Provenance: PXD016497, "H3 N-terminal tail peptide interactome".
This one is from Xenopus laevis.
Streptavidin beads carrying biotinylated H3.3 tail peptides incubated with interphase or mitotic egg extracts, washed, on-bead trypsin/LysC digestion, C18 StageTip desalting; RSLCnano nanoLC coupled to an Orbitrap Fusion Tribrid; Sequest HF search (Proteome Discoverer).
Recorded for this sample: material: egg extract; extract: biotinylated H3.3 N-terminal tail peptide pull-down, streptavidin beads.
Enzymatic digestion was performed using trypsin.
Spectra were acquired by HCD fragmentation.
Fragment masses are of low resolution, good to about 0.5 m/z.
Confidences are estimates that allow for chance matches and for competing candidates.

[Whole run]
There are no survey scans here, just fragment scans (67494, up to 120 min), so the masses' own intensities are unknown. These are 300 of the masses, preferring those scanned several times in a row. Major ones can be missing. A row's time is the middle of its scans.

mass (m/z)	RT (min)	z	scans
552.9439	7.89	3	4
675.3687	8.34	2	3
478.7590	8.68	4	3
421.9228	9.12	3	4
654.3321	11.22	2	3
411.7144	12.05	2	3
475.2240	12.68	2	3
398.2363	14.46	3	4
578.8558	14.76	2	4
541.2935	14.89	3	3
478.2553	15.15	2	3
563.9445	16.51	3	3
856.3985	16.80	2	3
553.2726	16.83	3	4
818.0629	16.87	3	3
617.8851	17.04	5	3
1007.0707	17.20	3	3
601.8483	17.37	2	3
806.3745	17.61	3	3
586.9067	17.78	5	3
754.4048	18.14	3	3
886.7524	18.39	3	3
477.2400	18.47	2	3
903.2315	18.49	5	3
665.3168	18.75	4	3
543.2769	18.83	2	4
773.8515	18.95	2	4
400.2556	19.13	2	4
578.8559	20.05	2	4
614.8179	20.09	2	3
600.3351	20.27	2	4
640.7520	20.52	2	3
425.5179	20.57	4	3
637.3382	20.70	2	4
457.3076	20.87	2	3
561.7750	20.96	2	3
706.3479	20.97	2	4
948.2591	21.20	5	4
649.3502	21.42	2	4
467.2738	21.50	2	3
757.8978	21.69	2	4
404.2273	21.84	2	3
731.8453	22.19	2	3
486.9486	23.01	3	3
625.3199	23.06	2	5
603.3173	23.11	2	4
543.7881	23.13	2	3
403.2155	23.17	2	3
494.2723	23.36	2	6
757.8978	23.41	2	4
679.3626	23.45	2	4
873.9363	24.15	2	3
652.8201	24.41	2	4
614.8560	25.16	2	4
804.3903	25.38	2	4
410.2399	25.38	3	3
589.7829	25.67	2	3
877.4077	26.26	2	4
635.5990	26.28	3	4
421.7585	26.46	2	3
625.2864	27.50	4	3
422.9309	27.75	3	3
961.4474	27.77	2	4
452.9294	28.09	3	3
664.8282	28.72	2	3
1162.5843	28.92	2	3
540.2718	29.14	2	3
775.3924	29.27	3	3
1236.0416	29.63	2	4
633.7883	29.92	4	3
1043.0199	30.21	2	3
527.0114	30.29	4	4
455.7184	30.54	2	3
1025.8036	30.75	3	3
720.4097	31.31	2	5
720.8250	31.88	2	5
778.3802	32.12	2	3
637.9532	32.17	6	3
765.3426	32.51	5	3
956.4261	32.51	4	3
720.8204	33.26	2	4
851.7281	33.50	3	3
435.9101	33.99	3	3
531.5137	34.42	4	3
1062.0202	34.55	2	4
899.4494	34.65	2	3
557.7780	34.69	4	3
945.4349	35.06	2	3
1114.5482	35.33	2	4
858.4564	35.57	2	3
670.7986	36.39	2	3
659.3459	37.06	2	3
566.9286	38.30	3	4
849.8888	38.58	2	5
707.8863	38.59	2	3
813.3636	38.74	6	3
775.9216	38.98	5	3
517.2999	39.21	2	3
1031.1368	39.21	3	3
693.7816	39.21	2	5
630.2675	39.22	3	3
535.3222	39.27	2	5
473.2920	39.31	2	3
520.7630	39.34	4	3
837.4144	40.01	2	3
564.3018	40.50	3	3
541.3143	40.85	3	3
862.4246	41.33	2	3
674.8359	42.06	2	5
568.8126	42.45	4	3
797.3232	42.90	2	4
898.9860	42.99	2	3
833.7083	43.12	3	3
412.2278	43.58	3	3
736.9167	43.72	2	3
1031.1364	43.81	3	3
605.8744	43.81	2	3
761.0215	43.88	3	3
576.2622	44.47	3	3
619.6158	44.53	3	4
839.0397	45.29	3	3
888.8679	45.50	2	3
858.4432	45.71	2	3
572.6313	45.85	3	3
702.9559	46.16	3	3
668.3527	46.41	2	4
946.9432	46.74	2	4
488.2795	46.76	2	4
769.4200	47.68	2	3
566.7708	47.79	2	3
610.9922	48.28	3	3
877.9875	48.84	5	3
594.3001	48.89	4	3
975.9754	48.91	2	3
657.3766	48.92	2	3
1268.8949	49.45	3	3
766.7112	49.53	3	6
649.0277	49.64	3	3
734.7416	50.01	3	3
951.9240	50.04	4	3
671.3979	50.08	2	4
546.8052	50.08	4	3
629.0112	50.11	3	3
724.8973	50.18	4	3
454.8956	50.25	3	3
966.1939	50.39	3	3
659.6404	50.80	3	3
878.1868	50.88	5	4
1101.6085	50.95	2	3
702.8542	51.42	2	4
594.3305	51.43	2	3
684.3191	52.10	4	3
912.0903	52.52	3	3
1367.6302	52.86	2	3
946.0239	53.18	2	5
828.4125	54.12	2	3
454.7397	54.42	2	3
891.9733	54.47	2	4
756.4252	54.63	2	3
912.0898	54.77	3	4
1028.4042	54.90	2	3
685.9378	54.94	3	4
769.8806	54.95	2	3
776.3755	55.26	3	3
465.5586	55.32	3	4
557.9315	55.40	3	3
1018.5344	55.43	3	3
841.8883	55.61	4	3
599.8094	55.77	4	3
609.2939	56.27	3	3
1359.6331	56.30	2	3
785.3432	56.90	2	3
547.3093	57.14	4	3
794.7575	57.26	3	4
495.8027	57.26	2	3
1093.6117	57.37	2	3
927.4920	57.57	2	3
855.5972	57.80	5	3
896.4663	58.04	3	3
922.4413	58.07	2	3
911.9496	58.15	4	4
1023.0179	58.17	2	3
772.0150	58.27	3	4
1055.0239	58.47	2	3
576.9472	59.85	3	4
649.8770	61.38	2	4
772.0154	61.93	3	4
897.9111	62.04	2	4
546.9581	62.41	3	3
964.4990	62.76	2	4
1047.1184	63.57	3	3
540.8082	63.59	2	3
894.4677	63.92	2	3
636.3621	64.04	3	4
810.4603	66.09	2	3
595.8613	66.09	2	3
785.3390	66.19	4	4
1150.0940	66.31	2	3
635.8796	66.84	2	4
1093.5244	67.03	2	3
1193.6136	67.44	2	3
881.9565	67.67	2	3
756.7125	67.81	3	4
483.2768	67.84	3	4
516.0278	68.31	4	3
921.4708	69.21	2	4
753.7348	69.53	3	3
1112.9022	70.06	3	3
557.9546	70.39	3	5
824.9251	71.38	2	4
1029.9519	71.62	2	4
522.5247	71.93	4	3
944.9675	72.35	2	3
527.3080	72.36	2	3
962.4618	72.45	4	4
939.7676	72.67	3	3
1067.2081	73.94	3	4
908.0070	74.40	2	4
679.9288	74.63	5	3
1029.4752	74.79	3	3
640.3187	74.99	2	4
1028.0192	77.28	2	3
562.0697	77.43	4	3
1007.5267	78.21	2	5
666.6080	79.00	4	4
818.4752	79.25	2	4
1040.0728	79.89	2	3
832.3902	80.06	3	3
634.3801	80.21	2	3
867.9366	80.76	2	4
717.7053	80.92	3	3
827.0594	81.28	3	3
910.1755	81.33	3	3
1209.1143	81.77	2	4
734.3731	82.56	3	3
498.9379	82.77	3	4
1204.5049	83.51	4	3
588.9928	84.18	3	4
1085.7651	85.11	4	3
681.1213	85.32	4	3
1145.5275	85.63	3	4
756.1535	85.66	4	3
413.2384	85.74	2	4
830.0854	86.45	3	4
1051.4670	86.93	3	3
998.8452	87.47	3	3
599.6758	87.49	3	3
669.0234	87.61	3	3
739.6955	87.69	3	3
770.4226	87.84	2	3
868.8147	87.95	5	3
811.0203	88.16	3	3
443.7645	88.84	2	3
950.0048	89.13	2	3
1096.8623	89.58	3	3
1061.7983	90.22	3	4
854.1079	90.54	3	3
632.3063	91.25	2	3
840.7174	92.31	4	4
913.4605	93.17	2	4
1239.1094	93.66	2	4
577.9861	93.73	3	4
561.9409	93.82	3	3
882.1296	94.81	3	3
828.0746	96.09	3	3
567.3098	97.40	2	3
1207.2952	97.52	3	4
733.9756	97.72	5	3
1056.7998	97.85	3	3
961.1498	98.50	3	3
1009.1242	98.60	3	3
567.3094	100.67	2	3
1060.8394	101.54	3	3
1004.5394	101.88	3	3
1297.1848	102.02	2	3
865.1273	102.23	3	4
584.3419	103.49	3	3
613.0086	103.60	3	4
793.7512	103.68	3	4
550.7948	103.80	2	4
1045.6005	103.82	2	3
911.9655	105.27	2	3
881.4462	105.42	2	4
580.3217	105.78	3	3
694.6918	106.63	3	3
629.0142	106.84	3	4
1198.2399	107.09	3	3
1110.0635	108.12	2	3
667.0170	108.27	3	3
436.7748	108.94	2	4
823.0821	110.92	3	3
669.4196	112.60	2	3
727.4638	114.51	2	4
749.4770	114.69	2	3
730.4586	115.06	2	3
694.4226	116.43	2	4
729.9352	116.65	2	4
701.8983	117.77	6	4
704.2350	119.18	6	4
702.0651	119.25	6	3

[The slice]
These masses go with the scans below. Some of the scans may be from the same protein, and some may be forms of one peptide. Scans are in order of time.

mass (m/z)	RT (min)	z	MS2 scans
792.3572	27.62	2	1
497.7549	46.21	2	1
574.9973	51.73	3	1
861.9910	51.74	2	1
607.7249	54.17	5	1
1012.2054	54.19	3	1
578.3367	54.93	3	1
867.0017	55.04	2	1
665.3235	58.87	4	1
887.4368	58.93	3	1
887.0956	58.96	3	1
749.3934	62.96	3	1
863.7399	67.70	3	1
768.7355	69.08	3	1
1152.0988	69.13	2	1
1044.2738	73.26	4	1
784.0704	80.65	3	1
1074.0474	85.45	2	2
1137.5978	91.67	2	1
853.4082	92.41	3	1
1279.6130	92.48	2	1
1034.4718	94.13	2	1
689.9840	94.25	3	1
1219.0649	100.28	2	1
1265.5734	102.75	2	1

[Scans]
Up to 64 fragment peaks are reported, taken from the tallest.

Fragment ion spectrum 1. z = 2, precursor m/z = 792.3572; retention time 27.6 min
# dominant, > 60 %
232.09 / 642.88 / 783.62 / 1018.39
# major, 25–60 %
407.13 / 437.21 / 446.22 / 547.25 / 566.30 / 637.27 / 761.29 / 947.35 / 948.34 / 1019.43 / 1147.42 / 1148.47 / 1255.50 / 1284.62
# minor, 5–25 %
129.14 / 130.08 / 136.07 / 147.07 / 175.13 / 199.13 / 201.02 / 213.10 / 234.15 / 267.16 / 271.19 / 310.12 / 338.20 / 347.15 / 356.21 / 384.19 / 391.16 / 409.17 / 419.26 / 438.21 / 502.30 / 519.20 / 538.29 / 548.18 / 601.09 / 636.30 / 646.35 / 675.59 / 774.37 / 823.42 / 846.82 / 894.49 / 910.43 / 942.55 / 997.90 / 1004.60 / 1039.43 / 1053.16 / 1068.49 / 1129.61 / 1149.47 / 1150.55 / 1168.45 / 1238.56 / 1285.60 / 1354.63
Peptide call: EAVHEAWAEDVDGR - 0.99
Source protein: a variant or close relative of Pyruvate kinase PKM (pkm, Q92122)
Peaks accounted for:
m/z 175.13: y1
m/z 232.09: y2
m/z 347.15: y3
m/z 446.22: y4
m/z 761.29: y7
m/z 947.35: y8
m/z 1018.39: y9
m/z 1147.42: y10
m/z 1284.62: y11
m/z 642.88: y11++
m/z 201.02: b2
m/z 437.21: b4
m/z 566.30: b5
m/z 637.27: b6
m/z 823.42: b7
m/z 894.49: b8
m/z 1129.61: y10-H2O
m/z 419.26: b4-H2O
m/z 409.17: a4
m/z 538.29: a5
m/z 783.62: prec-H2O++
m/z 438.21: b4 isotope
m/z 948.34: y8 isotope
m/z 1019.43: y9 isotope
m/z 1148.47: y10 isotope
m/z 1285.60: y11 isotope

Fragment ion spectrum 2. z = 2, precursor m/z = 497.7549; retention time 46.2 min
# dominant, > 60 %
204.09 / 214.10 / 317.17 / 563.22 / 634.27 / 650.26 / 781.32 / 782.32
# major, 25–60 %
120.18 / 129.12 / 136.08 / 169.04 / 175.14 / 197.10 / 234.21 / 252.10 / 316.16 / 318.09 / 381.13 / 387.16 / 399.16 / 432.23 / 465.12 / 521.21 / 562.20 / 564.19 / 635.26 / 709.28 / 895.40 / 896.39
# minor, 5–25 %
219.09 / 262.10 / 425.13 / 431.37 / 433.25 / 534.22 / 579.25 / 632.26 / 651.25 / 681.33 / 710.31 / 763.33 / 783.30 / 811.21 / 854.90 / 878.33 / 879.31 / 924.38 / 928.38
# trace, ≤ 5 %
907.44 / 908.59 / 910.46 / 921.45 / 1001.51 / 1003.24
Peptide call: VNFAMDIGK - 0.99
Source protein: Pyruvate kinase PKM (pkm, Q92122)
Peaks accounted for:
m/z 204.09: y2
m/z 317.17: y3
m/z 432.23: y4
m/z 563.22: y5
m/z 634.27: y6
m/z 781.32: y7
m/z 895.40: y8
m/z 214.10: b2
m/z 129.12: y1-H2O
m/z 878.33: y8-NH3
m/z 197.10: b2-NH3
m/z 763.33: y7-H2O or a7
m/z 120.18: Imm-F
m/z 433.25: y4 isotope
m/z 564.19: y5 isotope
m/z 635.26: y6 isotope
m/z 782.32: y7 isotope

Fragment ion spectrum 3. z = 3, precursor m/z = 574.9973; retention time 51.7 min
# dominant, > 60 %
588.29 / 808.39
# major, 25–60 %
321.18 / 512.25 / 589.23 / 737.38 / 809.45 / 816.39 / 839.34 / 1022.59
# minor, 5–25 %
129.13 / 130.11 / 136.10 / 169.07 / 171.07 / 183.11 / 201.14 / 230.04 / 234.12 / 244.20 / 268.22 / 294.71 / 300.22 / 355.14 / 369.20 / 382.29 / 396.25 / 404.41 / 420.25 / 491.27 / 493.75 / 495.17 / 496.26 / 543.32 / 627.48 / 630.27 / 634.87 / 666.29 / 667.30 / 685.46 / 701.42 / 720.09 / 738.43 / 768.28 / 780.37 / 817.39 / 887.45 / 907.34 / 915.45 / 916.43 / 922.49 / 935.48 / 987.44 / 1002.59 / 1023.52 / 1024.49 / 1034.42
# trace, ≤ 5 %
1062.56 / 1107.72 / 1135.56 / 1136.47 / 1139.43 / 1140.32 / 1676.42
Peptide call: KGVNLPGAAVDLPAVSSK - 0.99
Source protein: Pyruvate kinase PKM (pkm, Q92122)
Peaks accounted for:
m/z 234.12: y2
m/z 321.18: y3
m/z 420.25: y4
m/z 491.27: y5
m/z 588.29: y6
m/z 294.71: y6++
m/z 701.42: y7
m/z 816.39: y8
m/z 915.45: y9
m/z 493.75: y10++
m/z 720.09: y15++
m/z 512.25: b5
m/z 666.29: b7
m/z 737.38: b8
m/z 369.20: b8++
m/z 808.39: b9
m/z 1022.59: b11
m/z 1135.56: b12
m/z 129.13: y1-H2O
m/z 169.07: b2-NH3
m/z 268.22: b3-NH3
m/z 495.17: b5-NH3
m/z 589.23: y6 isotope
m/z 667.30: b7 isotope
m/z 738.43: b8 isotope
m/z 809.45: b9 isotope
m/z 817.39: y8 isotope
m/z 916.43: y9 isotope
m/z 1023.52: b11 isotope
m/z 1136.47: b12 isotope

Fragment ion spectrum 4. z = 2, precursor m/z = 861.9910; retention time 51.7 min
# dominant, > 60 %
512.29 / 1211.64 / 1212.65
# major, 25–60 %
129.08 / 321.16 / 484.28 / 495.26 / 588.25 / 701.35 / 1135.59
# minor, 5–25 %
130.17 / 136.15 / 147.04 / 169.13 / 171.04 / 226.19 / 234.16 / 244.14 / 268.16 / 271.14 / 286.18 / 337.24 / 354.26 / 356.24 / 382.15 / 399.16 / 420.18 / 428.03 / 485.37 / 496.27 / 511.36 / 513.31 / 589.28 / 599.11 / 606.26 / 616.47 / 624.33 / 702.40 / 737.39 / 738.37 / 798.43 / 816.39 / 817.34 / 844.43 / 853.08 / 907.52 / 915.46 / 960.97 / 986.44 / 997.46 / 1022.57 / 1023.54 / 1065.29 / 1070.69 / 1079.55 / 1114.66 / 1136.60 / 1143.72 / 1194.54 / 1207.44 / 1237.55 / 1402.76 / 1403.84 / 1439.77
Same neutral mass as scan 3, at another charge and at about the same time. Recurring here: scan 3's b12, y2, y3, y4, y6, y7, y8 and y9.
Peptide call: KGVNLPGAAVDLPAVSSK - 0.99
Source protein: Pyruvate kinase PKM (pkm, Q92122)
Peaks accounted for:
m/z 147.04: y1
m/z 234.16: y2
m/z 321.16: y3
m/z 420.18: y4
m/z 588.25: y6
m/z 701.35: y7
m/z 816.39: y8
m/z 915.46: y9
m/z 986.44: y10
m/z 1114.66: y12
m/z 1211.64: y13
m/z 606.26: y13++
m/z 399.16: b4
m/z 512.29: b5
m/z 737.39: b8
m/z 907.52: b10
m/z 1022.57: b11
m/z 1135.59: b12
m/z 1402.76: b15
m/z 129.08: y1-H2O
m/z 1194.54: y13-NH3
m/z 169.13: b2-NH3
m/z 268.16: b3-NH3
m/z 382.15: b4-NH3
m/z 495.26: b5-NH3
m/z 484.28: a5
m/z 798.43: y8-H2O or y17++
m/z 853.08: prec-H2O++
m/z 496.27: b5-NH3 isotope
m/z 513.31: b5 isotope
m/z 589.28: y6 isotope
m/z 702.40: y7 isotope
m/z 1023.54: b11 isotope
m/z 1136.60: b12 isotope
m/z 1212.65: y13 isotope

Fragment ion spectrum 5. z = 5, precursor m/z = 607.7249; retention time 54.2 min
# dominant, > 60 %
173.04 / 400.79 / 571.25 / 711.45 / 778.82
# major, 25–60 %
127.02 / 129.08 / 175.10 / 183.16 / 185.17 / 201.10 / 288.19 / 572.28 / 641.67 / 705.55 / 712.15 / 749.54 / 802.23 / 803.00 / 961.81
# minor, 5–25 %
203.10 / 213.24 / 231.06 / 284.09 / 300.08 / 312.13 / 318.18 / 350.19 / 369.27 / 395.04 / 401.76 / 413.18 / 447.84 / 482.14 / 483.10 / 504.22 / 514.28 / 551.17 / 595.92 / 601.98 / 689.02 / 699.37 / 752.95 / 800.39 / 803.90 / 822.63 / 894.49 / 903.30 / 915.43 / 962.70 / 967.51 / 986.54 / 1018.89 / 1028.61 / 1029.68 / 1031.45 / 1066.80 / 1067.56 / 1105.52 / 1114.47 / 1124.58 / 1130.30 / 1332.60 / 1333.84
Peptide call: EATESLASNPIHYRPVAVALDTKGPEIR - 0.99
Source protein: Pyruvate kinase PKM (pkm, Q92122)
Peaks accounted for:
m/z 175.10: y1
m/z 288.19: y2
m/z 514.28: y4
m/z 571.25: y5
m/z 699.37: y6
m/z 350.19: y6++
m/z 800.39: y7
m/z 400.79: y7++
m/z 915.43: y8
m/z 1028.61: y9
m/z 595.92: y16+++
m/z 961.81: y17++
m/z 641.67: y17+++
m/z 1066.80: y19++
m/z 711.45: y19+++
m/z 749.54: y20+++
m/z 778.82: y21+++
m/z 802.23: y22+++
m/z 201.10: b2
m/z 903.30: b9
m/z 1114.47: y20-H2O++
m/z 183.16: b2-H2O
m/z 284.09: b3-H2O
m/z 413.18: b4-H2O
m/z 173.04: a2
m/z 572.28: y5 isotope
m/z 1029.68: y9 isotope

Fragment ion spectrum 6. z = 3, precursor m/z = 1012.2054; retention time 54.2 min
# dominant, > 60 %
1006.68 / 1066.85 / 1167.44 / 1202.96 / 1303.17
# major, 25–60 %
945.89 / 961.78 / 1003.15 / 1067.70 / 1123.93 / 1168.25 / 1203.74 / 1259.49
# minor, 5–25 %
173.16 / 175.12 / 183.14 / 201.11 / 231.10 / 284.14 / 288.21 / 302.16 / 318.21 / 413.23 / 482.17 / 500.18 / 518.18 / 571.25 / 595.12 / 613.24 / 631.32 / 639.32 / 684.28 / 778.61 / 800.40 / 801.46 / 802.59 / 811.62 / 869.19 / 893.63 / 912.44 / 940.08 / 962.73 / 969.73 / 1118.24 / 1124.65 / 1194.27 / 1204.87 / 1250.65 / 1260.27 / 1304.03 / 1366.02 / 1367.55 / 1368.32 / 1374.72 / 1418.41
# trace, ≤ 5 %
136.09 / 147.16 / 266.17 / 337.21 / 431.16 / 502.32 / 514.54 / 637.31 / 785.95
The same neutral mass as scan 5, at another charge and at about the same time. Shared peaks include scan 5's b2, y1, y2, y5, y7, y17++, y19++ and y21+++.
Peptide call: EATESLASNPIHYRPVAVALDTKGPEIR - 0.99
Source protein: Pyruvate kinase PKM (pkm, Q92122)
Peaks accounted for:
m/z 175.12: y1
m/z 288.21: y2
m/z 571.25: y5
m/z 800.40: y7
m/z 811.62: y15++
m/z 961.78: y17++
m/z 1066.85: y19++
m/z 1123.93: y20++
m/z 1167.44: y21++
m/z 778.61: y21+++
m/z 1202.96: y22++
m/z 1259.49: y23++
m/z 1303.17: y24++
m/z 869.19: y24+++
m/z 1367.55: y25++
m/z 945.89: y26+++
m/z 201.11: b2
m/z 302.16: b3
m/z 431.16: b4
m/z 518.18: b5
m/z 631.32: b6
m/z 1250.65: b12
m/z 1118.24: b21++
m/z 183.14: b2-H2O
m/z 284.14: b3-H2O
m/z 413.23: b4-H2O
m/z 500.18: b5-H2O
m/z 684.28: b7-H2O
m/z 173.16: a2
m/z 802.59: y15-H2O++ or y22+++
m/z 136.09: Imm-Y
m/z 801.46: y7 isotope

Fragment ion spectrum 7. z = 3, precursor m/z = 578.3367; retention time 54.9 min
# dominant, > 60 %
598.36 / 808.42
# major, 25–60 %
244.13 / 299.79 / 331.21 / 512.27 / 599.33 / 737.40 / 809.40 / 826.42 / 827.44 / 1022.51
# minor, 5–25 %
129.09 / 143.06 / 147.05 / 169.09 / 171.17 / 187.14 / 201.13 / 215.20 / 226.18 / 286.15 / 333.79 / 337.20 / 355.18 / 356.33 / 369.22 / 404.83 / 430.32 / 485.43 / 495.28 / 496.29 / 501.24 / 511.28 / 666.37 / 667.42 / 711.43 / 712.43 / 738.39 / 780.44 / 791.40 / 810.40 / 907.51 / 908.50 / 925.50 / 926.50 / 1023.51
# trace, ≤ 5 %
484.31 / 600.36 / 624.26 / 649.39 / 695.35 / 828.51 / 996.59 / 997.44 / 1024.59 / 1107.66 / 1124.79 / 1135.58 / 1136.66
Peptide call: KGVNLPGAAVDLPAVSPK - 0.99
Source protein: a variant or close relative of Pyruvate kinase PKM (pkm, Q92122)
Peaks accounted for:
m/z 147.05: y1
m/z 244.13: y2
m/z 331.21: y3
m/z 430.32: y4
m/z 501.24: y5
m/z 598.36: y6
m/z 299.79: y6++
m/z 711.43: y7
m/z 826.42: y8
m/z 925.50: y9
m/z 996.59: y10
m/z 1124.79: y12
m/z 143.06: b3++
m/z 512.27: b5
m/z 666.37: b7
m/z 333.79: b7++
m/z 737.40: b8
m/z 369.22: b8++
m/z 808.42: b9
m/z 404.83: b9++
m/z 907.51: b10
m/z 1022.51: b11
m/z 1135.58: b12
m/z 129.09: y1-H2O
m/z 226.18: y2-H2O
m/z 908.50: y9-NH3
m/z 169.09: b2-NH3
m/z 495.28: b5-NH3
m/z 649.39: b7-NH3
m/z 791.40: b9-NH3
m/z 780.44: a9
m/z 599.33: y6 isotope
m/z 667.42: b7 isotope
m/z 712.43: y7 isotope
m/z 738.39: b8 isotope
m/z 809.40: b9 isotope
m/z 827.44: y8 isotope
m/z 926.50: y9 isotope
m/z 997.44: y10 isotope
m/z 1023.51: b11 isotope
m/z 1136.66: b12 isotope

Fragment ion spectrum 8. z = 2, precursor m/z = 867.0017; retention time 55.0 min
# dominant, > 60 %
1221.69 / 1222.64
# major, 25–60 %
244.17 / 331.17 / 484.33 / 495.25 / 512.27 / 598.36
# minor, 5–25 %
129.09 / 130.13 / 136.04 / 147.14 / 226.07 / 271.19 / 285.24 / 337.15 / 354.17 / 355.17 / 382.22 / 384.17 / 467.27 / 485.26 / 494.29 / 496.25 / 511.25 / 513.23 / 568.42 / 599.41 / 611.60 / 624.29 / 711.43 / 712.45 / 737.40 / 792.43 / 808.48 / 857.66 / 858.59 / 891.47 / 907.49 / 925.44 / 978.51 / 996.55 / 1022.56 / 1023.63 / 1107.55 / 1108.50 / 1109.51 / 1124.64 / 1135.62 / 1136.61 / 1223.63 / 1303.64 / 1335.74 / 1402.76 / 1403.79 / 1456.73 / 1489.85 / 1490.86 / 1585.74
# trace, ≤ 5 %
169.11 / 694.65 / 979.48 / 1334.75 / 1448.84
Same neutral mass as scan 7, at another charge and at about the same time. The peaks in common include that scan's y1, y2, y3, y6, y7, y9, y10 and y12.
Peptide call: KGVNLPGAAVDLPAVSPK - 0.99
Source protein: a variant or close relative of Pyruvate kinase PKM (pkm, Q92122)
Peaks accounted for:
m/z 147.14: y1
m/z 244.17: y2
m/z 331.17: y3
m/z 598.36: y6
m/z 711.43: y7
m/z 925.44: y9
m/z 996.55: y10
m/z 1124.64: y12
m/z 1221.69: y13
m/z 611.60: y13++
m/z 1334.75: y14
m/z 1448.84: y15
m/z 285.24: b3
m/z 512.27: b5
m/z 737.40: b8
m/z 1022.56: b11
m/z 1135.62: b12
m/z 568.42: b12++
m/z 1303.64: b14
m/z 1402.76: b15
m/z 1489.85: b16
m/z 129.09: y1-H2O
m/z 226.07: y2-H2O
m/z 978.51: y10-H2O
m/z 169.11: b2-NH3
m/z 382.22: b4-NH3
m/z 494.29: b5-H2O
m/z 495.25: b5-NH3
m/z 484.33: a5
m/z 496.25: b5-NH3 isotope
m/z 513.23: b5 isotope
m/z 599.41: y6 isotope
m/z 712.45: y7 isotope
m/z 1023.63: b11 isotope
m/z 1136.61: b12 isotope
m/z 1222.64: y13 isotope
m/z 1403.79: b15 isotope
m/z 1490.86: b16 isotope

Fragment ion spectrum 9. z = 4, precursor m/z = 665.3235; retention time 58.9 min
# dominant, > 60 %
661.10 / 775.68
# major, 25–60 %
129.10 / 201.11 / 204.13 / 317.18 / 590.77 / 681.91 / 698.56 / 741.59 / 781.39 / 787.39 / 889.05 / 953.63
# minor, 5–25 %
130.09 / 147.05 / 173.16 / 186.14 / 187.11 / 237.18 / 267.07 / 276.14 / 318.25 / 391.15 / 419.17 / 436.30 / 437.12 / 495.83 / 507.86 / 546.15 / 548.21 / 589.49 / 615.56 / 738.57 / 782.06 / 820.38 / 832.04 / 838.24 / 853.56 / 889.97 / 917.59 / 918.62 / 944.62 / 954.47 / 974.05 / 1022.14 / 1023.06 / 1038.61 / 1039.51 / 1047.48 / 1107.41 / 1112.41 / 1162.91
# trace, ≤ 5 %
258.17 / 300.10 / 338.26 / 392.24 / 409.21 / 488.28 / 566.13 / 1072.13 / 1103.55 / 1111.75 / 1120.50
Against scan 2, the neutral mass is about 1663.77 Da heavier. The peaks in common include that scan's y2, y3 and y7.
Peptide call: EAVHEAWAEDVDRRVNFAMDIGK - 0.99
Source protein: a variant or close relative of Pyruvate kinase PKM (pkm, Q92122)
Peaks accounted for:
m/z 147.05: y1
m/z 204.13: y2
m/z 317.18: y3
m/z 781.39: y7
m/z 391.15: y7++
m/z 436.30: y11+++
m/z 507.86: y13+++
m/z 1047.48: y18++
m/z 698.56: y18+++
m/z 1111.75: y19++
m/z 741.59: y19+++
m/z 787.39: y20+++
m/z 820.38: y21+++
m/z 201.11: b2
m/z 300.10: b3
m/z 566.13: b5
m/z 129.10: y1-H2O
m/z 186.14: y2-H2O
m/z 419.17: b4-H2O
m/z 548.21: b5-H2O
m/z 1120.50: b10-H2O
m/z 173.16: a2
m/z 409.21: a4
m/z 661.10: prec-H2O++++

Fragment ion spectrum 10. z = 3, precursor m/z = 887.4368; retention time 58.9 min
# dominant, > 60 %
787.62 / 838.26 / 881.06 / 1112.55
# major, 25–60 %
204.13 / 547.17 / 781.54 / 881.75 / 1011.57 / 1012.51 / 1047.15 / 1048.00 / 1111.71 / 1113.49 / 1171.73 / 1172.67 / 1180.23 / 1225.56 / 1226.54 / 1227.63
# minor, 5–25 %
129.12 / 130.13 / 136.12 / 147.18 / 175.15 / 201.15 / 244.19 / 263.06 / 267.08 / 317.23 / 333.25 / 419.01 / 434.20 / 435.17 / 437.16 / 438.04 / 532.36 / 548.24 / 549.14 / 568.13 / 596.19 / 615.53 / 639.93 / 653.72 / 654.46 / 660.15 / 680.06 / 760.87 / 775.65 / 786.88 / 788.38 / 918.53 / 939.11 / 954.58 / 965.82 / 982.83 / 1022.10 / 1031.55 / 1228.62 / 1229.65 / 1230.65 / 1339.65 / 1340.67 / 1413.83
Peptide call: EAVHEAWAEDVDRRVNFAMDIGK via the M+2 peak - 0.90
Source protein: a variant or close relative of Pyruvate kinase PKM (pkm, Q92122)
Peaks accounted for:
m/z 147.18: y1
m/z 204.13: y2
m/z 317.23: y3
m/z 653.72: y11++
m/z 760.87: y13++
m/z 918.53: y16++
m/z 1011.57: y17++
m/z 1047.15: y18++
m/z 1111.71: y19++
m/z 1180.23: y20++
m/z 201.15: b2
m/z 437.16: b4
m/z 1171.73: b20++
m/z 838.26: b22+++
m/z 129.12: y1-H2O
m/z 781.54: y7 or b20+++
m/z 881.06: prec-H2O+++

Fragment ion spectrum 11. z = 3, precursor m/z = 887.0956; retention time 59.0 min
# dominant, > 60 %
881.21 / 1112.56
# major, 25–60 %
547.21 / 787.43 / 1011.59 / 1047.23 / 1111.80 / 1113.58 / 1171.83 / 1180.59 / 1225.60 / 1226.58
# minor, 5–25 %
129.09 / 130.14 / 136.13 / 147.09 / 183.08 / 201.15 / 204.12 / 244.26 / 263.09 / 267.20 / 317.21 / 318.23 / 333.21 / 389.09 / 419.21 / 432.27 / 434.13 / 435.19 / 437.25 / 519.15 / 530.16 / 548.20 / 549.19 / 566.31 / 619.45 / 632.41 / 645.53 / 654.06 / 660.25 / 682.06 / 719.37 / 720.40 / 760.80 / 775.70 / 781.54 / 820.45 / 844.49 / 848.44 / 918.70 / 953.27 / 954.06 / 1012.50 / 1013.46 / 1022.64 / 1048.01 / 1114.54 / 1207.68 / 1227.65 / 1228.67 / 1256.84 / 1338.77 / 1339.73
Peptide call: EAVHEAWAEDVDRRVNFAMDIGK via the M+1 peak - 0.90; else EAVHEAWAEDVDRRVN(deam)FAMDIGK - 0.10
The 1 Da shift has two readings: isotope or deamidation.
Source protein: a variant or close relative of Pyruvate kinase PKM (pkm, Q92122)
Fragments explained for the first candidate:
m/z 147.09: y1
m/z 204.12: y2
m/z 317.21: y3
m/z 432.27: y4
m/z 654.06: y11++
m/z 760.80: y13++
m/z 918.70: y16++
m/z 1011.59: y17++
m/z 1047.23: y18++
m/z 1111.80: y19++
m/z 787.43: y20+++
m/z 820.45: y21+++
m/z 201.15: b2
m/z 437.25: b4
m/z 566.31: b5
m/z 1171.83: b20++
m/z 129.09: y1-H2O
m/z 183.08: b2-H2O
m/z 419.21: b4-H2O
m/z 781.54: y7 or b20+++

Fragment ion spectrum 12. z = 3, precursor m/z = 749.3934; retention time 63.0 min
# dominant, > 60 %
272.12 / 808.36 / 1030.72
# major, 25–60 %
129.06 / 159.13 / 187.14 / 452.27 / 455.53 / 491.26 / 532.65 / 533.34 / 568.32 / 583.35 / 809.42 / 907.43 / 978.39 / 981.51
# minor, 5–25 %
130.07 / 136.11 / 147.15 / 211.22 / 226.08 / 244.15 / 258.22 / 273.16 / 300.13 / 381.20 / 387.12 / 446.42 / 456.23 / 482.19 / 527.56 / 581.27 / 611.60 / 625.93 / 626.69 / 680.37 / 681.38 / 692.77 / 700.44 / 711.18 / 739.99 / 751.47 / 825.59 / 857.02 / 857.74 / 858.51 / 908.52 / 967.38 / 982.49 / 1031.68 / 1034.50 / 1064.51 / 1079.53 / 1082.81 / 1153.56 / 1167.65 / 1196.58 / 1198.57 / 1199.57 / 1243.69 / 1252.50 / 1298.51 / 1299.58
Peptide call: VSPLTRDPTEATAVGAVEASFK - 0.99
Source protein: Pyruvate kinase PKM (pkm, Q92122)
Peaks accounted for:
m/z 147.15: y1
m/z 381.20: y3
m/z 452.27: y4
m/z 581.27: y5
m/z 680.37: y6
m/z 751.47: y7
m/z 808.36: y8
m/z 907.43: y9
m/z 978.39: y10
m/z 1030.72: y20++
m/z 187.14: b2
m/z 967.38: b9
m/z 1167.65: b11
m/z 129.06: y1-H2O
m/z 625.93: b12-H2O++
m/z 159.13: a2
m/z 1079.53: y11 or b10-NH3
m/z 809.42: y8 isotope
m/z 908.52: y9 isotope

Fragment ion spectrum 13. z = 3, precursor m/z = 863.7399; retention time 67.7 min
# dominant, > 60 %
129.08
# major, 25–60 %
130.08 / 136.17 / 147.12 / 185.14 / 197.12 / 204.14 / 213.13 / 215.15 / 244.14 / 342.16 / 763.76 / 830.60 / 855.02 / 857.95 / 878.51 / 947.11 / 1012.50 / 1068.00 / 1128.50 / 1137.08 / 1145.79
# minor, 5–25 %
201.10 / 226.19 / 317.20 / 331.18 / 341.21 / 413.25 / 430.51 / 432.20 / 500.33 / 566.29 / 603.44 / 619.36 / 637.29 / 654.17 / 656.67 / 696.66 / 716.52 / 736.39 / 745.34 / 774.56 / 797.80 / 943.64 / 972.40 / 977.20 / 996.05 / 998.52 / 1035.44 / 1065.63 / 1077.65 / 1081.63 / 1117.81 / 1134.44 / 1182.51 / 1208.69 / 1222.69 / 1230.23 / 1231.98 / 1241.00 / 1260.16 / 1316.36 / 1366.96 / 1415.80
Against scan 2, the neutral mass is about 1594.70 Da heavier. Shared peaks include that scan's y2, y3 and y4.
Peptide call: EAVHEAWAEDVDSRVNFAMDIGK - 0.90
Source protein: Pyruvate kinase PKM (pkm, Q92122)
Peaks accounted for:
m/z 147.12: y1
m/z 204.14: y2
m/z 317.20: y3
m/z 432.20: y4
m/z 977.20: y17++
m/z 1012.50: y18++
m/z 1145.79: y20++
m/z 201.10: b2
m/z 566.29: b5
m/z 637.29: b6
m/z 1137.08: b20++
m/z 129.08: y1-H2O
m/z 857.95: prec-H2O+++

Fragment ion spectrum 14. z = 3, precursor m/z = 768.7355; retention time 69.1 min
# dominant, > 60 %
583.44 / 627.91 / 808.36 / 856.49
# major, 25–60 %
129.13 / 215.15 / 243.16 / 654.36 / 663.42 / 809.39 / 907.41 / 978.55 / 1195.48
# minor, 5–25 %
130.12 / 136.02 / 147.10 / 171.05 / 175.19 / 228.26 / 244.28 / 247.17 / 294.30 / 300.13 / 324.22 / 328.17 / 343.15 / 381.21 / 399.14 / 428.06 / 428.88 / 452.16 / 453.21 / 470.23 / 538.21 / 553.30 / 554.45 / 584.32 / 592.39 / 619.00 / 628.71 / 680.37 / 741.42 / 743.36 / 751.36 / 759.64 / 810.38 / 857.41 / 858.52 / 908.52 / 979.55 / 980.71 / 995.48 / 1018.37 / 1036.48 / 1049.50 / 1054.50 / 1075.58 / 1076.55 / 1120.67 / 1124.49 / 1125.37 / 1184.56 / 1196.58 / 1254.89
Peptide call: RVSPLTSDPTEAAAVGAVEASFK via the M+1 peak - 0.99
Source protein: a variant or close relative of Pyruvate kinase PKM (pkm, Q92122)
Peaks accounted for:
m/z 147.10: y1
m/z 381.21: y3
m/z 452.16: y4
m/z 680.37: y6
m/z 751.36: y7
m/z 808.36: y8
m/z 907.41: y9
m/z 978.55: y10
m/z 1049.50: y11
m/z 1120.67: y12
m/z 343.15: b3
m/z 553.30: b5
m/z 654.36: b6
m/z 741.42: b7
m/z 856.49: b8
m/z 428.88: b8++
m/z 1054.50: b10
m/z 592.39: b11++
m/z 627.91: b12++
m/z 663.42: b13++
m/z 1036.48: b10-H2O
m/z 583.44: b11-H2O++
m/z 619.00: b12-H2O++
m/z 129.13: a1 or y1-H2O
m/z 809.39: y8 isotope
m/z 857.41: b8 isotope
m/z 908.52: y9 isotope
m/z 979.55: y10 isotope

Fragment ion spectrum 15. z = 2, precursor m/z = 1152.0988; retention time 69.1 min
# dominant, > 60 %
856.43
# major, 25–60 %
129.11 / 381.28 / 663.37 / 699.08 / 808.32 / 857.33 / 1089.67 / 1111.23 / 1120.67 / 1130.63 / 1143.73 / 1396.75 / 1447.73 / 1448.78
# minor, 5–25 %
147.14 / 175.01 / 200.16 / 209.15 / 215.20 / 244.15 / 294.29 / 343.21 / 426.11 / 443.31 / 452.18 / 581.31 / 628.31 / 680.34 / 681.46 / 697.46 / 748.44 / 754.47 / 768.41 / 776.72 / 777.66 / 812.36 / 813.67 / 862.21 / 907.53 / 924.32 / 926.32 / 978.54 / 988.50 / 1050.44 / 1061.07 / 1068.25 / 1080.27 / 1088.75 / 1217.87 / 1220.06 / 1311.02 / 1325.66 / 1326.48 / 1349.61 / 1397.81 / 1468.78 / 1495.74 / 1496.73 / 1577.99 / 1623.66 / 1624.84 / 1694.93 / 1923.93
Peptide call: RVSPLTSDPTEAAAVGAVEASFK - 0.99
Source protein: a variant or close relative of Pyruvate kinase PKM (pkm, Q92122)
Peaks accounted for:
m/z 147.14: y1
m/z 294.29: y2
m/z 381.28: y3
m/z 452.18: y4
m/z 581.31: y5
m/z 680.34: y6
m/z 808.32: y8
m/z 907.53: y9
m/z 978.54: y10
m/z 1120.67: y12
m/z 1447.73: y15
m/z 343.21: b3
m/z 856.43: b8
m/z 1325.66: b13
m/z 1396.75: b14
m/z 699.08: b14++
m/z 1495.74: b15
m/z 748.44: b15++
m/z 812.36: b17++
m/z 129.11: a1
m/z 1694.93: a18
m/z 663.37: b13++ or y6-NH3
m/z 857.33: b8 isotope
m/z 1326.48: b13 isotope
m/z 1397.81: b14 isotope
m/z 1448.78: y15 isotope
m/z 1496.73: b15 isotope

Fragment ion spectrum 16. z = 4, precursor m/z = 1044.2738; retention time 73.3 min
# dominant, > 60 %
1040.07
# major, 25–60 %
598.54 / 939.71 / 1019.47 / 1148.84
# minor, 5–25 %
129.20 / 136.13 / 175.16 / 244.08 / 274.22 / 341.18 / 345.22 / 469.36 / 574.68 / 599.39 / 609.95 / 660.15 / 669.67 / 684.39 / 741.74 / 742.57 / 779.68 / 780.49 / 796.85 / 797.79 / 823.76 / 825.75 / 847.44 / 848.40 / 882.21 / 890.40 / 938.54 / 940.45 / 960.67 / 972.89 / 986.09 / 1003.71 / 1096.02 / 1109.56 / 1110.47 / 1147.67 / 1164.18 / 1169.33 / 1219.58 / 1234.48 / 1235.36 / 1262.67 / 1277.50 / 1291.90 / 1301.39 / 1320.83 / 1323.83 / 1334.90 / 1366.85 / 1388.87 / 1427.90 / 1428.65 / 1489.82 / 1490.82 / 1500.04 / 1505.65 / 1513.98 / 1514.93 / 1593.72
Peptide call: KPRPTRAEGSDVANAVLDGADCIMLSGETAKGDYPLEAVR via the M+1 peak - 0.85
Source protein: Pyruvate kinase PKM (pkm, Q92122)
Peaks accounted for:
m/z 175.16: y1
m/z 274.22: y2
m/z 345.22: y3
m/z 684.39: y6
m/z 847.44: y7
m/z 1019.47: y9
m/z 1147.67: y10
m/z 609.95: y11++
m/z 1505.65: y14
m/z 796.85: y15++
m/z 1148.84: y22++
m/z 1262.67: y24++
m/z 960.67: y28+++
m/z 1489.82: y29++
m/z 598.54: b11++
m/z 825.75: b16++
m/z 882.21: b17++
m/z 939.71: b18++
m/z 1003.71: b20++
m/z 669.67: b20+++
m/z 1169.33: b23++
m/z 1234.48: b24++
m/z 823.76: b24+++
m/z 1334.90: b26++
m/z 890.40: b26+++
m/z 1427.90: b28++
m/z 986.09: b29+++
m/z 1513.98: b30++
m/z 1109.56: b33+++
m/z 1164.18: b34+++
m/z 136.13: Imm-Y
m/z 848.40: y7 isotope

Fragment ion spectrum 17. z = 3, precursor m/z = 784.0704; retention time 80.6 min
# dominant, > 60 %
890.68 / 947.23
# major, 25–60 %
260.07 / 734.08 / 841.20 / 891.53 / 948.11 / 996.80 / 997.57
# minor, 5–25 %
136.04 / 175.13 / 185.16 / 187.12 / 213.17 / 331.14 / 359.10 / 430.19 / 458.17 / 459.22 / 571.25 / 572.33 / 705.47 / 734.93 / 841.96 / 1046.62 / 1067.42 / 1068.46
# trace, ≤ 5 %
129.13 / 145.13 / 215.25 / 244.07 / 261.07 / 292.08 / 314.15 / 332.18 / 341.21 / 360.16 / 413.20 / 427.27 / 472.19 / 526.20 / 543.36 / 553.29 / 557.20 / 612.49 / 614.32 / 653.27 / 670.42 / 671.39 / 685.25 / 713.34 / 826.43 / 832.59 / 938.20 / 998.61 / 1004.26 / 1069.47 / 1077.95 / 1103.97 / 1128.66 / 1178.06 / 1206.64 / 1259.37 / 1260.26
Peptide call: SGDVVIVLTGWRPGSGFTNTMR - 0.99
Source protein: Pyruvate kinase PKM (pkm, Q92122)
Peaks accounted for:
m/z 175.13: y1
m/z 826.43: y7
m/z 1067.42: y10
m/z 612.49: y11++
m/z 705.47: y12++
m/z 734.08: y13++
m/z 841.20: y15++
m/z 890.68: y16++
m/z 947.23: y17++
m/z 996.80: y18++
m/z 145.13: b2
m/z 260.07: b3
m/z 359.10: b4
m/z 458.17: b5
m/z 571.25: b6
m/z 670.42: b7
m/z 553.29: b6-H2O
m/z 331.14: a4
m/z 430.19: a5
m/z 360.16: b4 isotope
m/z 459.22: b5 isotope

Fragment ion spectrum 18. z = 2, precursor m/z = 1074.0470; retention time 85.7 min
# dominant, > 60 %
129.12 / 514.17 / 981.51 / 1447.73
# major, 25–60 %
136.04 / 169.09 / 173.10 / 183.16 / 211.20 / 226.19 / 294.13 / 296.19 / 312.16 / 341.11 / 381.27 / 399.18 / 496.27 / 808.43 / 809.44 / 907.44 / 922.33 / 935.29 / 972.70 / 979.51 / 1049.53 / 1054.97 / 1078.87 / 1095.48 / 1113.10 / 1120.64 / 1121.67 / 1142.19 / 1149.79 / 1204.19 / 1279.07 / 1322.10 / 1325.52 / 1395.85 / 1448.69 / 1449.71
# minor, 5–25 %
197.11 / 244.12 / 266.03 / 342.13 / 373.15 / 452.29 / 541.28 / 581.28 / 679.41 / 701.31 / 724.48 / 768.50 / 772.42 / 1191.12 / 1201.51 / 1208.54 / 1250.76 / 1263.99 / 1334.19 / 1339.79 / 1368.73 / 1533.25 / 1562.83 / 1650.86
Compared with scan 15, the neutral mass is about 156.10 Da lighter. Recurring here: that scan's y2, y3, y4, y5, y8, y9, y12 and y15. Moved by the same mass: scan 15's b15 to 1339.79 (b14 here).
Peptide call: VSPLTSDPTEAAAVGAVEASFK - 0.90
Source protein: a variant or close relative of Pyruvate kinase PKM (pkm, Q92122)
Peaks accounted for:
m/z 294.13: y2
m/z 381.27: y3
m/z 452.29: y4
m/z 581.28: y5
m/z 808.43: y8
m/z 907.44: y9
m/z 1049.53: y11
m/z 1120.64: y12
m/z 1447.73: y15
m/z 724.48: y15++
m/z 1562.83: y16
m/z 1339.79: b14
m/z 129.12: y1-H2O
m/z 169.09: b2-H2O
m/z 266.03: b3-H2O
m/z 1449.71: b16-H2O
m/z 1368.73: a15
m/z 1448.69: y15 isotope

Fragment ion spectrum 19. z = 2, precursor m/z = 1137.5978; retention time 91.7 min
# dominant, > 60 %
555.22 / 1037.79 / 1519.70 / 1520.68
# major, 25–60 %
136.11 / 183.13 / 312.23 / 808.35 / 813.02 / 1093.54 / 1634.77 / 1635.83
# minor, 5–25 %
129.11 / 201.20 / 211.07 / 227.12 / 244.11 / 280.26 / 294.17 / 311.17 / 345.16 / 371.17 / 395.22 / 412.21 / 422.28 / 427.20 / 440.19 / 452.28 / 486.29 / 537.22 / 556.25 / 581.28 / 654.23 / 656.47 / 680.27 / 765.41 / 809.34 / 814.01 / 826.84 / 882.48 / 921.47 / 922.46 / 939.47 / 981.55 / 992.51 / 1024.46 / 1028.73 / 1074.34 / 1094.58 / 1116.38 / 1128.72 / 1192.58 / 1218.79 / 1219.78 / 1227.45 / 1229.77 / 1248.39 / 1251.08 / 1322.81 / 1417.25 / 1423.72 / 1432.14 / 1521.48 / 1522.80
Peptide call: VTPLTQDPTEVTAIGAVEASFK - 0.99
Source protein: a variant or close relative of Pyruvate kinase PKM (pkm, Q92122)
Peaks accounted for:
m/z 294.17: y2
m/z 452.28: y4
m/z 581.28: y5
m/z 680.27: y6
m/z 808.35: y8
m/z 921.47: y9
m/z 992.51: y10
m/z 1093.54: y11
m/z 1192.58: y12
m/z 1519.70: y15
m/z 1634.77: y16
m/z 1037.79: y20++
m/z 201.20: b2
m/z 129.11: y1-H2O
m/z 183.13: b2-H2O
m/z 280.26: b3-H2O
m/z 1128.72: prec-H2O++
m/z 922.46: y9 isotope
m/z 1094.58: y11 isotope
m/z 1520.68: y15 isotope
m/z 1635.83: y16 isotope

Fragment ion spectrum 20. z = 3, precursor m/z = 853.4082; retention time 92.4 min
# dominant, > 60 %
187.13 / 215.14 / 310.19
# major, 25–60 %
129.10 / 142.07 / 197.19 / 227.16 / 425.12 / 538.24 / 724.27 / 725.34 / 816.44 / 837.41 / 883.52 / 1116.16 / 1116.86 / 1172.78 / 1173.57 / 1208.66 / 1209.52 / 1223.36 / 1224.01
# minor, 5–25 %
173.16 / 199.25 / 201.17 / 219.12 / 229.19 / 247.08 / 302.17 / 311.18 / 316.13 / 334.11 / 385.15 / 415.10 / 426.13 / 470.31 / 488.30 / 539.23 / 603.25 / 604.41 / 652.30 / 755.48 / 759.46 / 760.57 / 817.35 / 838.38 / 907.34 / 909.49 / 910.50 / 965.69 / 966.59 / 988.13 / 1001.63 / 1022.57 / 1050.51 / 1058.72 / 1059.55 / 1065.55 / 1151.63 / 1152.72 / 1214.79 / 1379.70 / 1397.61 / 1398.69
Peptide call: ITLDDAFQEKCDENVLWLDYK - 0.99
Source protein: a variant or close relative of Pyruvate kinase PKM (pkm, Q92122)
Peaks accounted for:
m/z 310.19: y2
m/z 425.12: y3
m/z 538.24: y4
m/z 724.27: y5
m/z 837.41: y6
m/z 1050.51: y8
m/z 1397.61: y11
m/z 965.69: y15++
m/z 1172.78: y19++
m/z 1223.36: y20++
m/z 215.14: b2
m/z 1379.70: b12
m/z 129.10: y1-H2O
m/z 187.13: a2
m/z 1058.72: y17++ or b18-H2O++
m/z 1116.16: y18++ or b19-H2O++
m/z 838.38: y6 isotope
m/z 1398.69: y11 isotope

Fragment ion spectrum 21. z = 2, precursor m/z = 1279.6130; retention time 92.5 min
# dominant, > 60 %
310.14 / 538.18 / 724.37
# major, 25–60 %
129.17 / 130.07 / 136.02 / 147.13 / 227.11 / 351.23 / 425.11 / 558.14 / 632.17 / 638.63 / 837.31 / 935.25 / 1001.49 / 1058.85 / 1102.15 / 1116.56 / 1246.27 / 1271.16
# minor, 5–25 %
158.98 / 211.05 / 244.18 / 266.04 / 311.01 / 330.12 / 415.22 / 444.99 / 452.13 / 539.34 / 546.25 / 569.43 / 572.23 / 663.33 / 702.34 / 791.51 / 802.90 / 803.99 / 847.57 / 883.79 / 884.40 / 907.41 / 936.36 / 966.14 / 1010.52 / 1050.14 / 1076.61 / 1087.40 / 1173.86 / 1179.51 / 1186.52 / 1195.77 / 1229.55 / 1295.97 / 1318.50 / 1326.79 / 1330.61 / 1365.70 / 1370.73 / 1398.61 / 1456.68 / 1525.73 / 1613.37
The same neutral mass as scan 20, at another charge and at about the same time. The peaks in common include that scan's y2, y3, y4, y5 and y6.
Peptide call: ITLDDAFQEKCDENVLWLDYK - 0.99
Source protein: a variant or close relative of Pyruvate kinase PKM (pkm, Q92122)
Peaks accounted for:
m/z 147.13: y1
m/z 310.14: y2
m/z 425.11: y3
m/z 538.18: y4
m/z 724.37: y5
m/z 837.31: y6
m/z 1179.51: y9
m/z 1525.73: y12
m/z 1058.85: y17++
m/z 558.14: b5
m/z 129.17: y1-H2O
m/z 415.22: a4
m/z 136.02: Imm-Y
m/z 158.98: Imm-W
m/z 539.34: y4 isotope

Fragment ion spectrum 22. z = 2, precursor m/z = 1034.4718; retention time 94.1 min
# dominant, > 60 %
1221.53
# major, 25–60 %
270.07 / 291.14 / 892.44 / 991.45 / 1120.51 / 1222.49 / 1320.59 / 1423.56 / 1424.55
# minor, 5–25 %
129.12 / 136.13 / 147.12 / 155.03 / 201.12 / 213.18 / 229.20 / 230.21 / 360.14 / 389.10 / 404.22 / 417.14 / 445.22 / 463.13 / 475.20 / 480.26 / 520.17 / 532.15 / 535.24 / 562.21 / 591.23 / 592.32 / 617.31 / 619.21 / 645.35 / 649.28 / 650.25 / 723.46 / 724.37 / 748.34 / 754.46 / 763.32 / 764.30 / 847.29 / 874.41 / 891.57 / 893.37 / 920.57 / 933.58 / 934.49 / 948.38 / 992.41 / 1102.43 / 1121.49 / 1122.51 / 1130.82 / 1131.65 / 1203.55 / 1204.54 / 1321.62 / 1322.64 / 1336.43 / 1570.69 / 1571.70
Peptide call: DIGPDFCVTEVENGGMLGSK - 0.99
Source protein: a variant or close relative of Pyruvate kinase PKM (pkm, Q92122)
Peaks accounted for:
m/z 147.12: y1
m/z 291.14: y3
m/z 404.22: y4
m/z 535.24: y5
m/z 592.32: y6
m/z 649.28: y7
m/z 763.32: y8
m/z 892.44: y9
m/z 991.45: y10
m/z 1120.51: y11
m/z 1221.53: y12
m/z 1320.59: y13
m/z 1423.56: y14
m/z 1570.69: y15
m/z 920.57: y18++
m/z 229.20: b2
m/z 645.35: b6
m/z 748.34: b7
m/z 847.29: b8
m/z 948.38: b9
m/z 129.12: y1-H2O
m/z 874.41: y9-H2O
m/z 1203.55: y12-H2O
m/z 1204.54: y12-NH3
m/z 480.26: b5-H2O
m/z 201.12: a2
m/z 617.31: a6
m/z 650.25: y7 isotope
m/z 764.30: y8 isotope
m/z 893.37: y9 isotope
m/z 992.41: y10 isotope
m/z 1121.49: y11 isotope
m/z 1222.49: y12 isotope
m/z 1321.62: y13 isotope
m/z 1424.55: y14 isotope
m/z 1571.70: y15 isotope

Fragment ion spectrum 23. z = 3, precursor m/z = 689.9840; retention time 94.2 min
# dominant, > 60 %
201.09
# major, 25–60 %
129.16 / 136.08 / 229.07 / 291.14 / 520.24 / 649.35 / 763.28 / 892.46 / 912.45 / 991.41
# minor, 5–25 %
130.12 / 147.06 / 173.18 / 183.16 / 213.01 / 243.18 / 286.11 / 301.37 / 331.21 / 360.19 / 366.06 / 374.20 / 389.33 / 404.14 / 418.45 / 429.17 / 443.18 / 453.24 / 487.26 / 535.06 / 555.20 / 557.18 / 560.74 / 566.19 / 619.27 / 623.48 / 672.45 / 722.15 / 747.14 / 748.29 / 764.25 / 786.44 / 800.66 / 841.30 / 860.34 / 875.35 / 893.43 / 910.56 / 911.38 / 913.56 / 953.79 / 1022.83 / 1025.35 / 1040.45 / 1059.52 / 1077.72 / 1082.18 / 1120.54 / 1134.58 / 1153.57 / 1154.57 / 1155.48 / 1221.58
The same neutral mass as scan 22, in a different charge state and at about the same time. Shared peaks include that scan's y3, y4, y7, y8, y9, y10, y11 and y12.
Peptide call: DIGPDFCVTEVENGGMLGSK - 0.99
Source protein: a variant or close relative of Pyruvate kinase PKM (pkm, Q92122)
Peaks accounted for:
m/z 147.06: y1
m/z 291.14: y3
m/z 404.14: y4
m/z 649.35: y7
m/z 763.28: y8
m/z 892.46: y9
m/z 991.41: y10
m/z 1120.54: y11
m/z 560.74: y11++
m/z 1221.58: y12
m/z 229.07: b2
m/z 286.11: b3
m/z 748.29: b7
m/z 129.16: y1-H2O
m/z 875.35: y9-NH3
m/z 201.09: a2
m/z 893.43: y9 isotope

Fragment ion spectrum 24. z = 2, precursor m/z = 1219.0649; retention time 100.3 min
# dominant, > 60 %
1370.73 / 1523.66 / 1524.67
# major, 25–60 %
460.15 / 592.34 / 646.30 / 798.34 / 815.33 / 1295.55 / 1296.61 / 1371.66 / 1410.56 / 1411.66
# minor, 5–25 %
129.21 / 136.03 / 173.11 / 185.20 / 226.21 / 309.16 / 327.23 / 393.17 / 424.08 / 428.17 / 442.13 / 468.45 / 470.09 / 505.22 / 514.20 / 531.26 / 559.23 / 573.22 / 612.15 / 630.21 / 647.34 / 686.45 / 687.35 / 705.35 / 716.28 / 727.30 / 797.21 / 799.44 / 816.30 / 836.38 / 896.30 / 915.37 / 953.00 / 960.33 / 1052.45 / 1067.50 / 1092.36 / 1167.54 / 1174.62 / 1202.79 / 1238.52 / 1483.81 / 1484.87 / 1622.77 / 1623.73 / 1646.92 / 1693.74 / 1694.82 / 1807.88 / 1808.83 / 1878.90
Peptide call: AEGSDVANAVLDGADCIMLSGETAK - 0.99
Source protein: Pyruvate kinase PKM (pkm, Q92122)
Peaks accounted for:
m/z 505.22: y5
m/z 592.34: y6
m/z 705.35: y7
m/z 836.38: y8
m/z 1052.45: y10
m/z 1167.54: y11
m/z 1238.52: y12
m/z 1295.55: y13
m/z 1410.56: y14
m/z 1523.66: y15
m/z 1622.77: y16
m/z 1693.74: y17
m/z 1807.88: y18
m/z 1878.90: y19
m/z 460.15: b5
m/z 559.23: b6
m/z 630.21: b7
m/z 815.33: b9
m/z 1174.62: y24-H2O++
m/z 327.23: b4-H2O
m/z 442.13: b5-H2O
m/z 612.15: b7-H2O
m/z 727.30: b8-NH3
m/z 797.21: b9-H2O
m/z 798.34: b9-NH3
m/z 896.30: b10-H2O
m/z 173.11: a2
m/z 531.26: a6
m/z 716.28: a8
m/z 799.44: b9-NH3 isotope
m/z 816.30: b9 isotope
m/z 1296.61: y13 isotope
m/z 1411.66: y14 isotope
m/z 1524.67: y15 isotope
m/z 1623.73: y16 isotope
m/z 1694.82: y17 isotope
m/z 1808.83: y18 isotope

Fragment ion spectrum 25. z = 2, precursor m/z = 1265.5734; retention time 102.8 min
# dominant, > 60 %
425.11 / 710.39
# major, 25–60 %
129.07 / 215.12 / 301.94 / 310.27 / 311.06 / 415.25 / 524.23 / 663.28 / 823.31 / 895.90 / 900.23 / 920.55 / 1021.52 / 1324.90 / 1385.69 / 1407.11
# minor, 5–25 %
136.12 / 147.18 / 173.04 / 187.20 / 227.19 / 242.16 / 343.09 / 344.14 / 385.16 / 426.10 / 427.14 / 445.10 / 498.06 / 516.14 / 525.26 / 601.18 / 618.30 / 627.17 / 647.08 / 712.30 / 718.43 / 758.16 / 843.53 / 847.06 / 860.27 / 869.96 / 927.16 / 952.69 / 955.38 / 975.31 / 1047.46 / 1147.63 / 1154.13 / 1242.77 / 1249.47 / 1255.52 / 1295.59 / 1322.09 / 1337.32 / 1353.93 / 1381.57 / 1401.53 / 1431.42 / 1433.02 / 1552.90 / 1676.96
Peptide call: ITLDDAFQENCDENVLWVDYK - 0.90
Source protein: Pyruvate kinase PKM (pkm, Q92122)
Peaks accounted for:
m/z 147.18: y1
m/z 310.27: y2
m/z 425.11: y3
m/z 524.23: y4
m/z 710.39: y5
m/z 823.31: y6
m/z 215.12: b2
m/z 129.07: y1-H2O
m/z 758.16: b7-H2O
m/z 187.20: a2
m/z 415.25: a4
m/z 601.18: a6
m/z 1147.63: b10 or y9-H2O
m/z 136.12: Imm-Y
m/z 426.10: y3 isotope

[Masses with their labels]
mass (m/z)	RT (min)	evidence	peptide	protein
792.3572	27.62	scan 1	EAVHEAWAEDVDGR	a variant or close relative of pkm
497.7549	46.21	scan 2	VNFAMDIGK	pkm
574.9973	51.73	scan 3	KGVNLPGAAVDLPAVSSK	pkm
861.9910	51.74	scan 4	KGVNLPGAAVDLPAVSSK	pkm
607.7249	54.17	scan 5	EATESLASNPIHYRPVAVALDTKGPEIR	pkm
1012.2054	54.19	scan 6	EATESLASNPIHYRPVAVALDTKGPEIR	pkm
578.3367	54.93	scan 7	KGVNLPGAAVDLPAVSPK	a variant or close relative of pkm
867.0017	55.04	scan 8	KGVNLPGAAVDLPAVSPK	a variant or close relative of pkm
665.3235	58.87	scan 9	EAVHEAWAEDVDRRVNFAMDIGK	a variant or close relative of pkm
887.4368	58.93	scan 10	EAVHEAWAEDVDRRVNFAMDIGK via the M+2 peak	a variant or close relative of pkm
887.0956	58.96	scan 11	EAVHEAWAEDVDRRVNFAMDIGK via the M+1 peak	a variant or close relative of pkm
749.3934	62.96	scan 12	VSPLTRDPTEATAVGAVEASFK	pkm
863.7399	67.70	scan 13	EAVHEAWAEDVDSRVNFAMDIGK	pkm
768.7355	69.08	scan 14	RVSPLTSDPTEAAAVGAVEASFK via the M+1 peak	a variant or close relative of pkm
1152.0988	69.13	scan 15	RVSPLTSDPTEAAAVGAVEASFK	a variant or close relative of pkm
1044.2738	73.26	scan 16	KPRPTRAEGSDVANAVLDGADCIMLSGETAKGDYPLEAVR via the M+1 peak	pkm
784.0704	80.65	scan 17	SGDVVIVLTGWRPGSGFTNTMR	pkm
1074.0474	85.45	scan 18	VSPLTSDPTEAAAVGAVEASFK	a variant or close relative of pkm
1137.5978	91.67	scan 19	VTPLTQDPTEVTAIGAVEASFK	a variant or close relative of pkm
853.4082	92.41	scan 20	ITLDDAFQEKCDENVLWLDYK	a variant or close relative of pkm
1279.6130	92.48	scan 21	ITLDDAFQEKCDENVLWLDYK	a variant or close relative of pkm
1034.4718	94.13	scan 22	DIGPDFCVTEVENGGMLGSK	a variant or close relative of pkm
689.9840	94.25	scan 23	DIGPDFCVTEVENGGMLGSK	a variant or close relative of pkm
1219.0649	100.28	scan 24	AEGSDVANAVLDGADCIMLSGETAK	pkm
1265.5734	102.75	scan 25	ITLDDAFQENCDENVLWVDYK	pkm

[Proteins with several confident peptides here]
- Scans 1, 2, 3, 4, 5, 6, 7, 8, 9, 10, 11, 12, 13, 14, 15, 16, 17, 18, 19, 20, 21, 22, 23, 24 and 25: 17 peptides of Pyruvate kinase PKM (pkm, Q92122) or of its close relatives.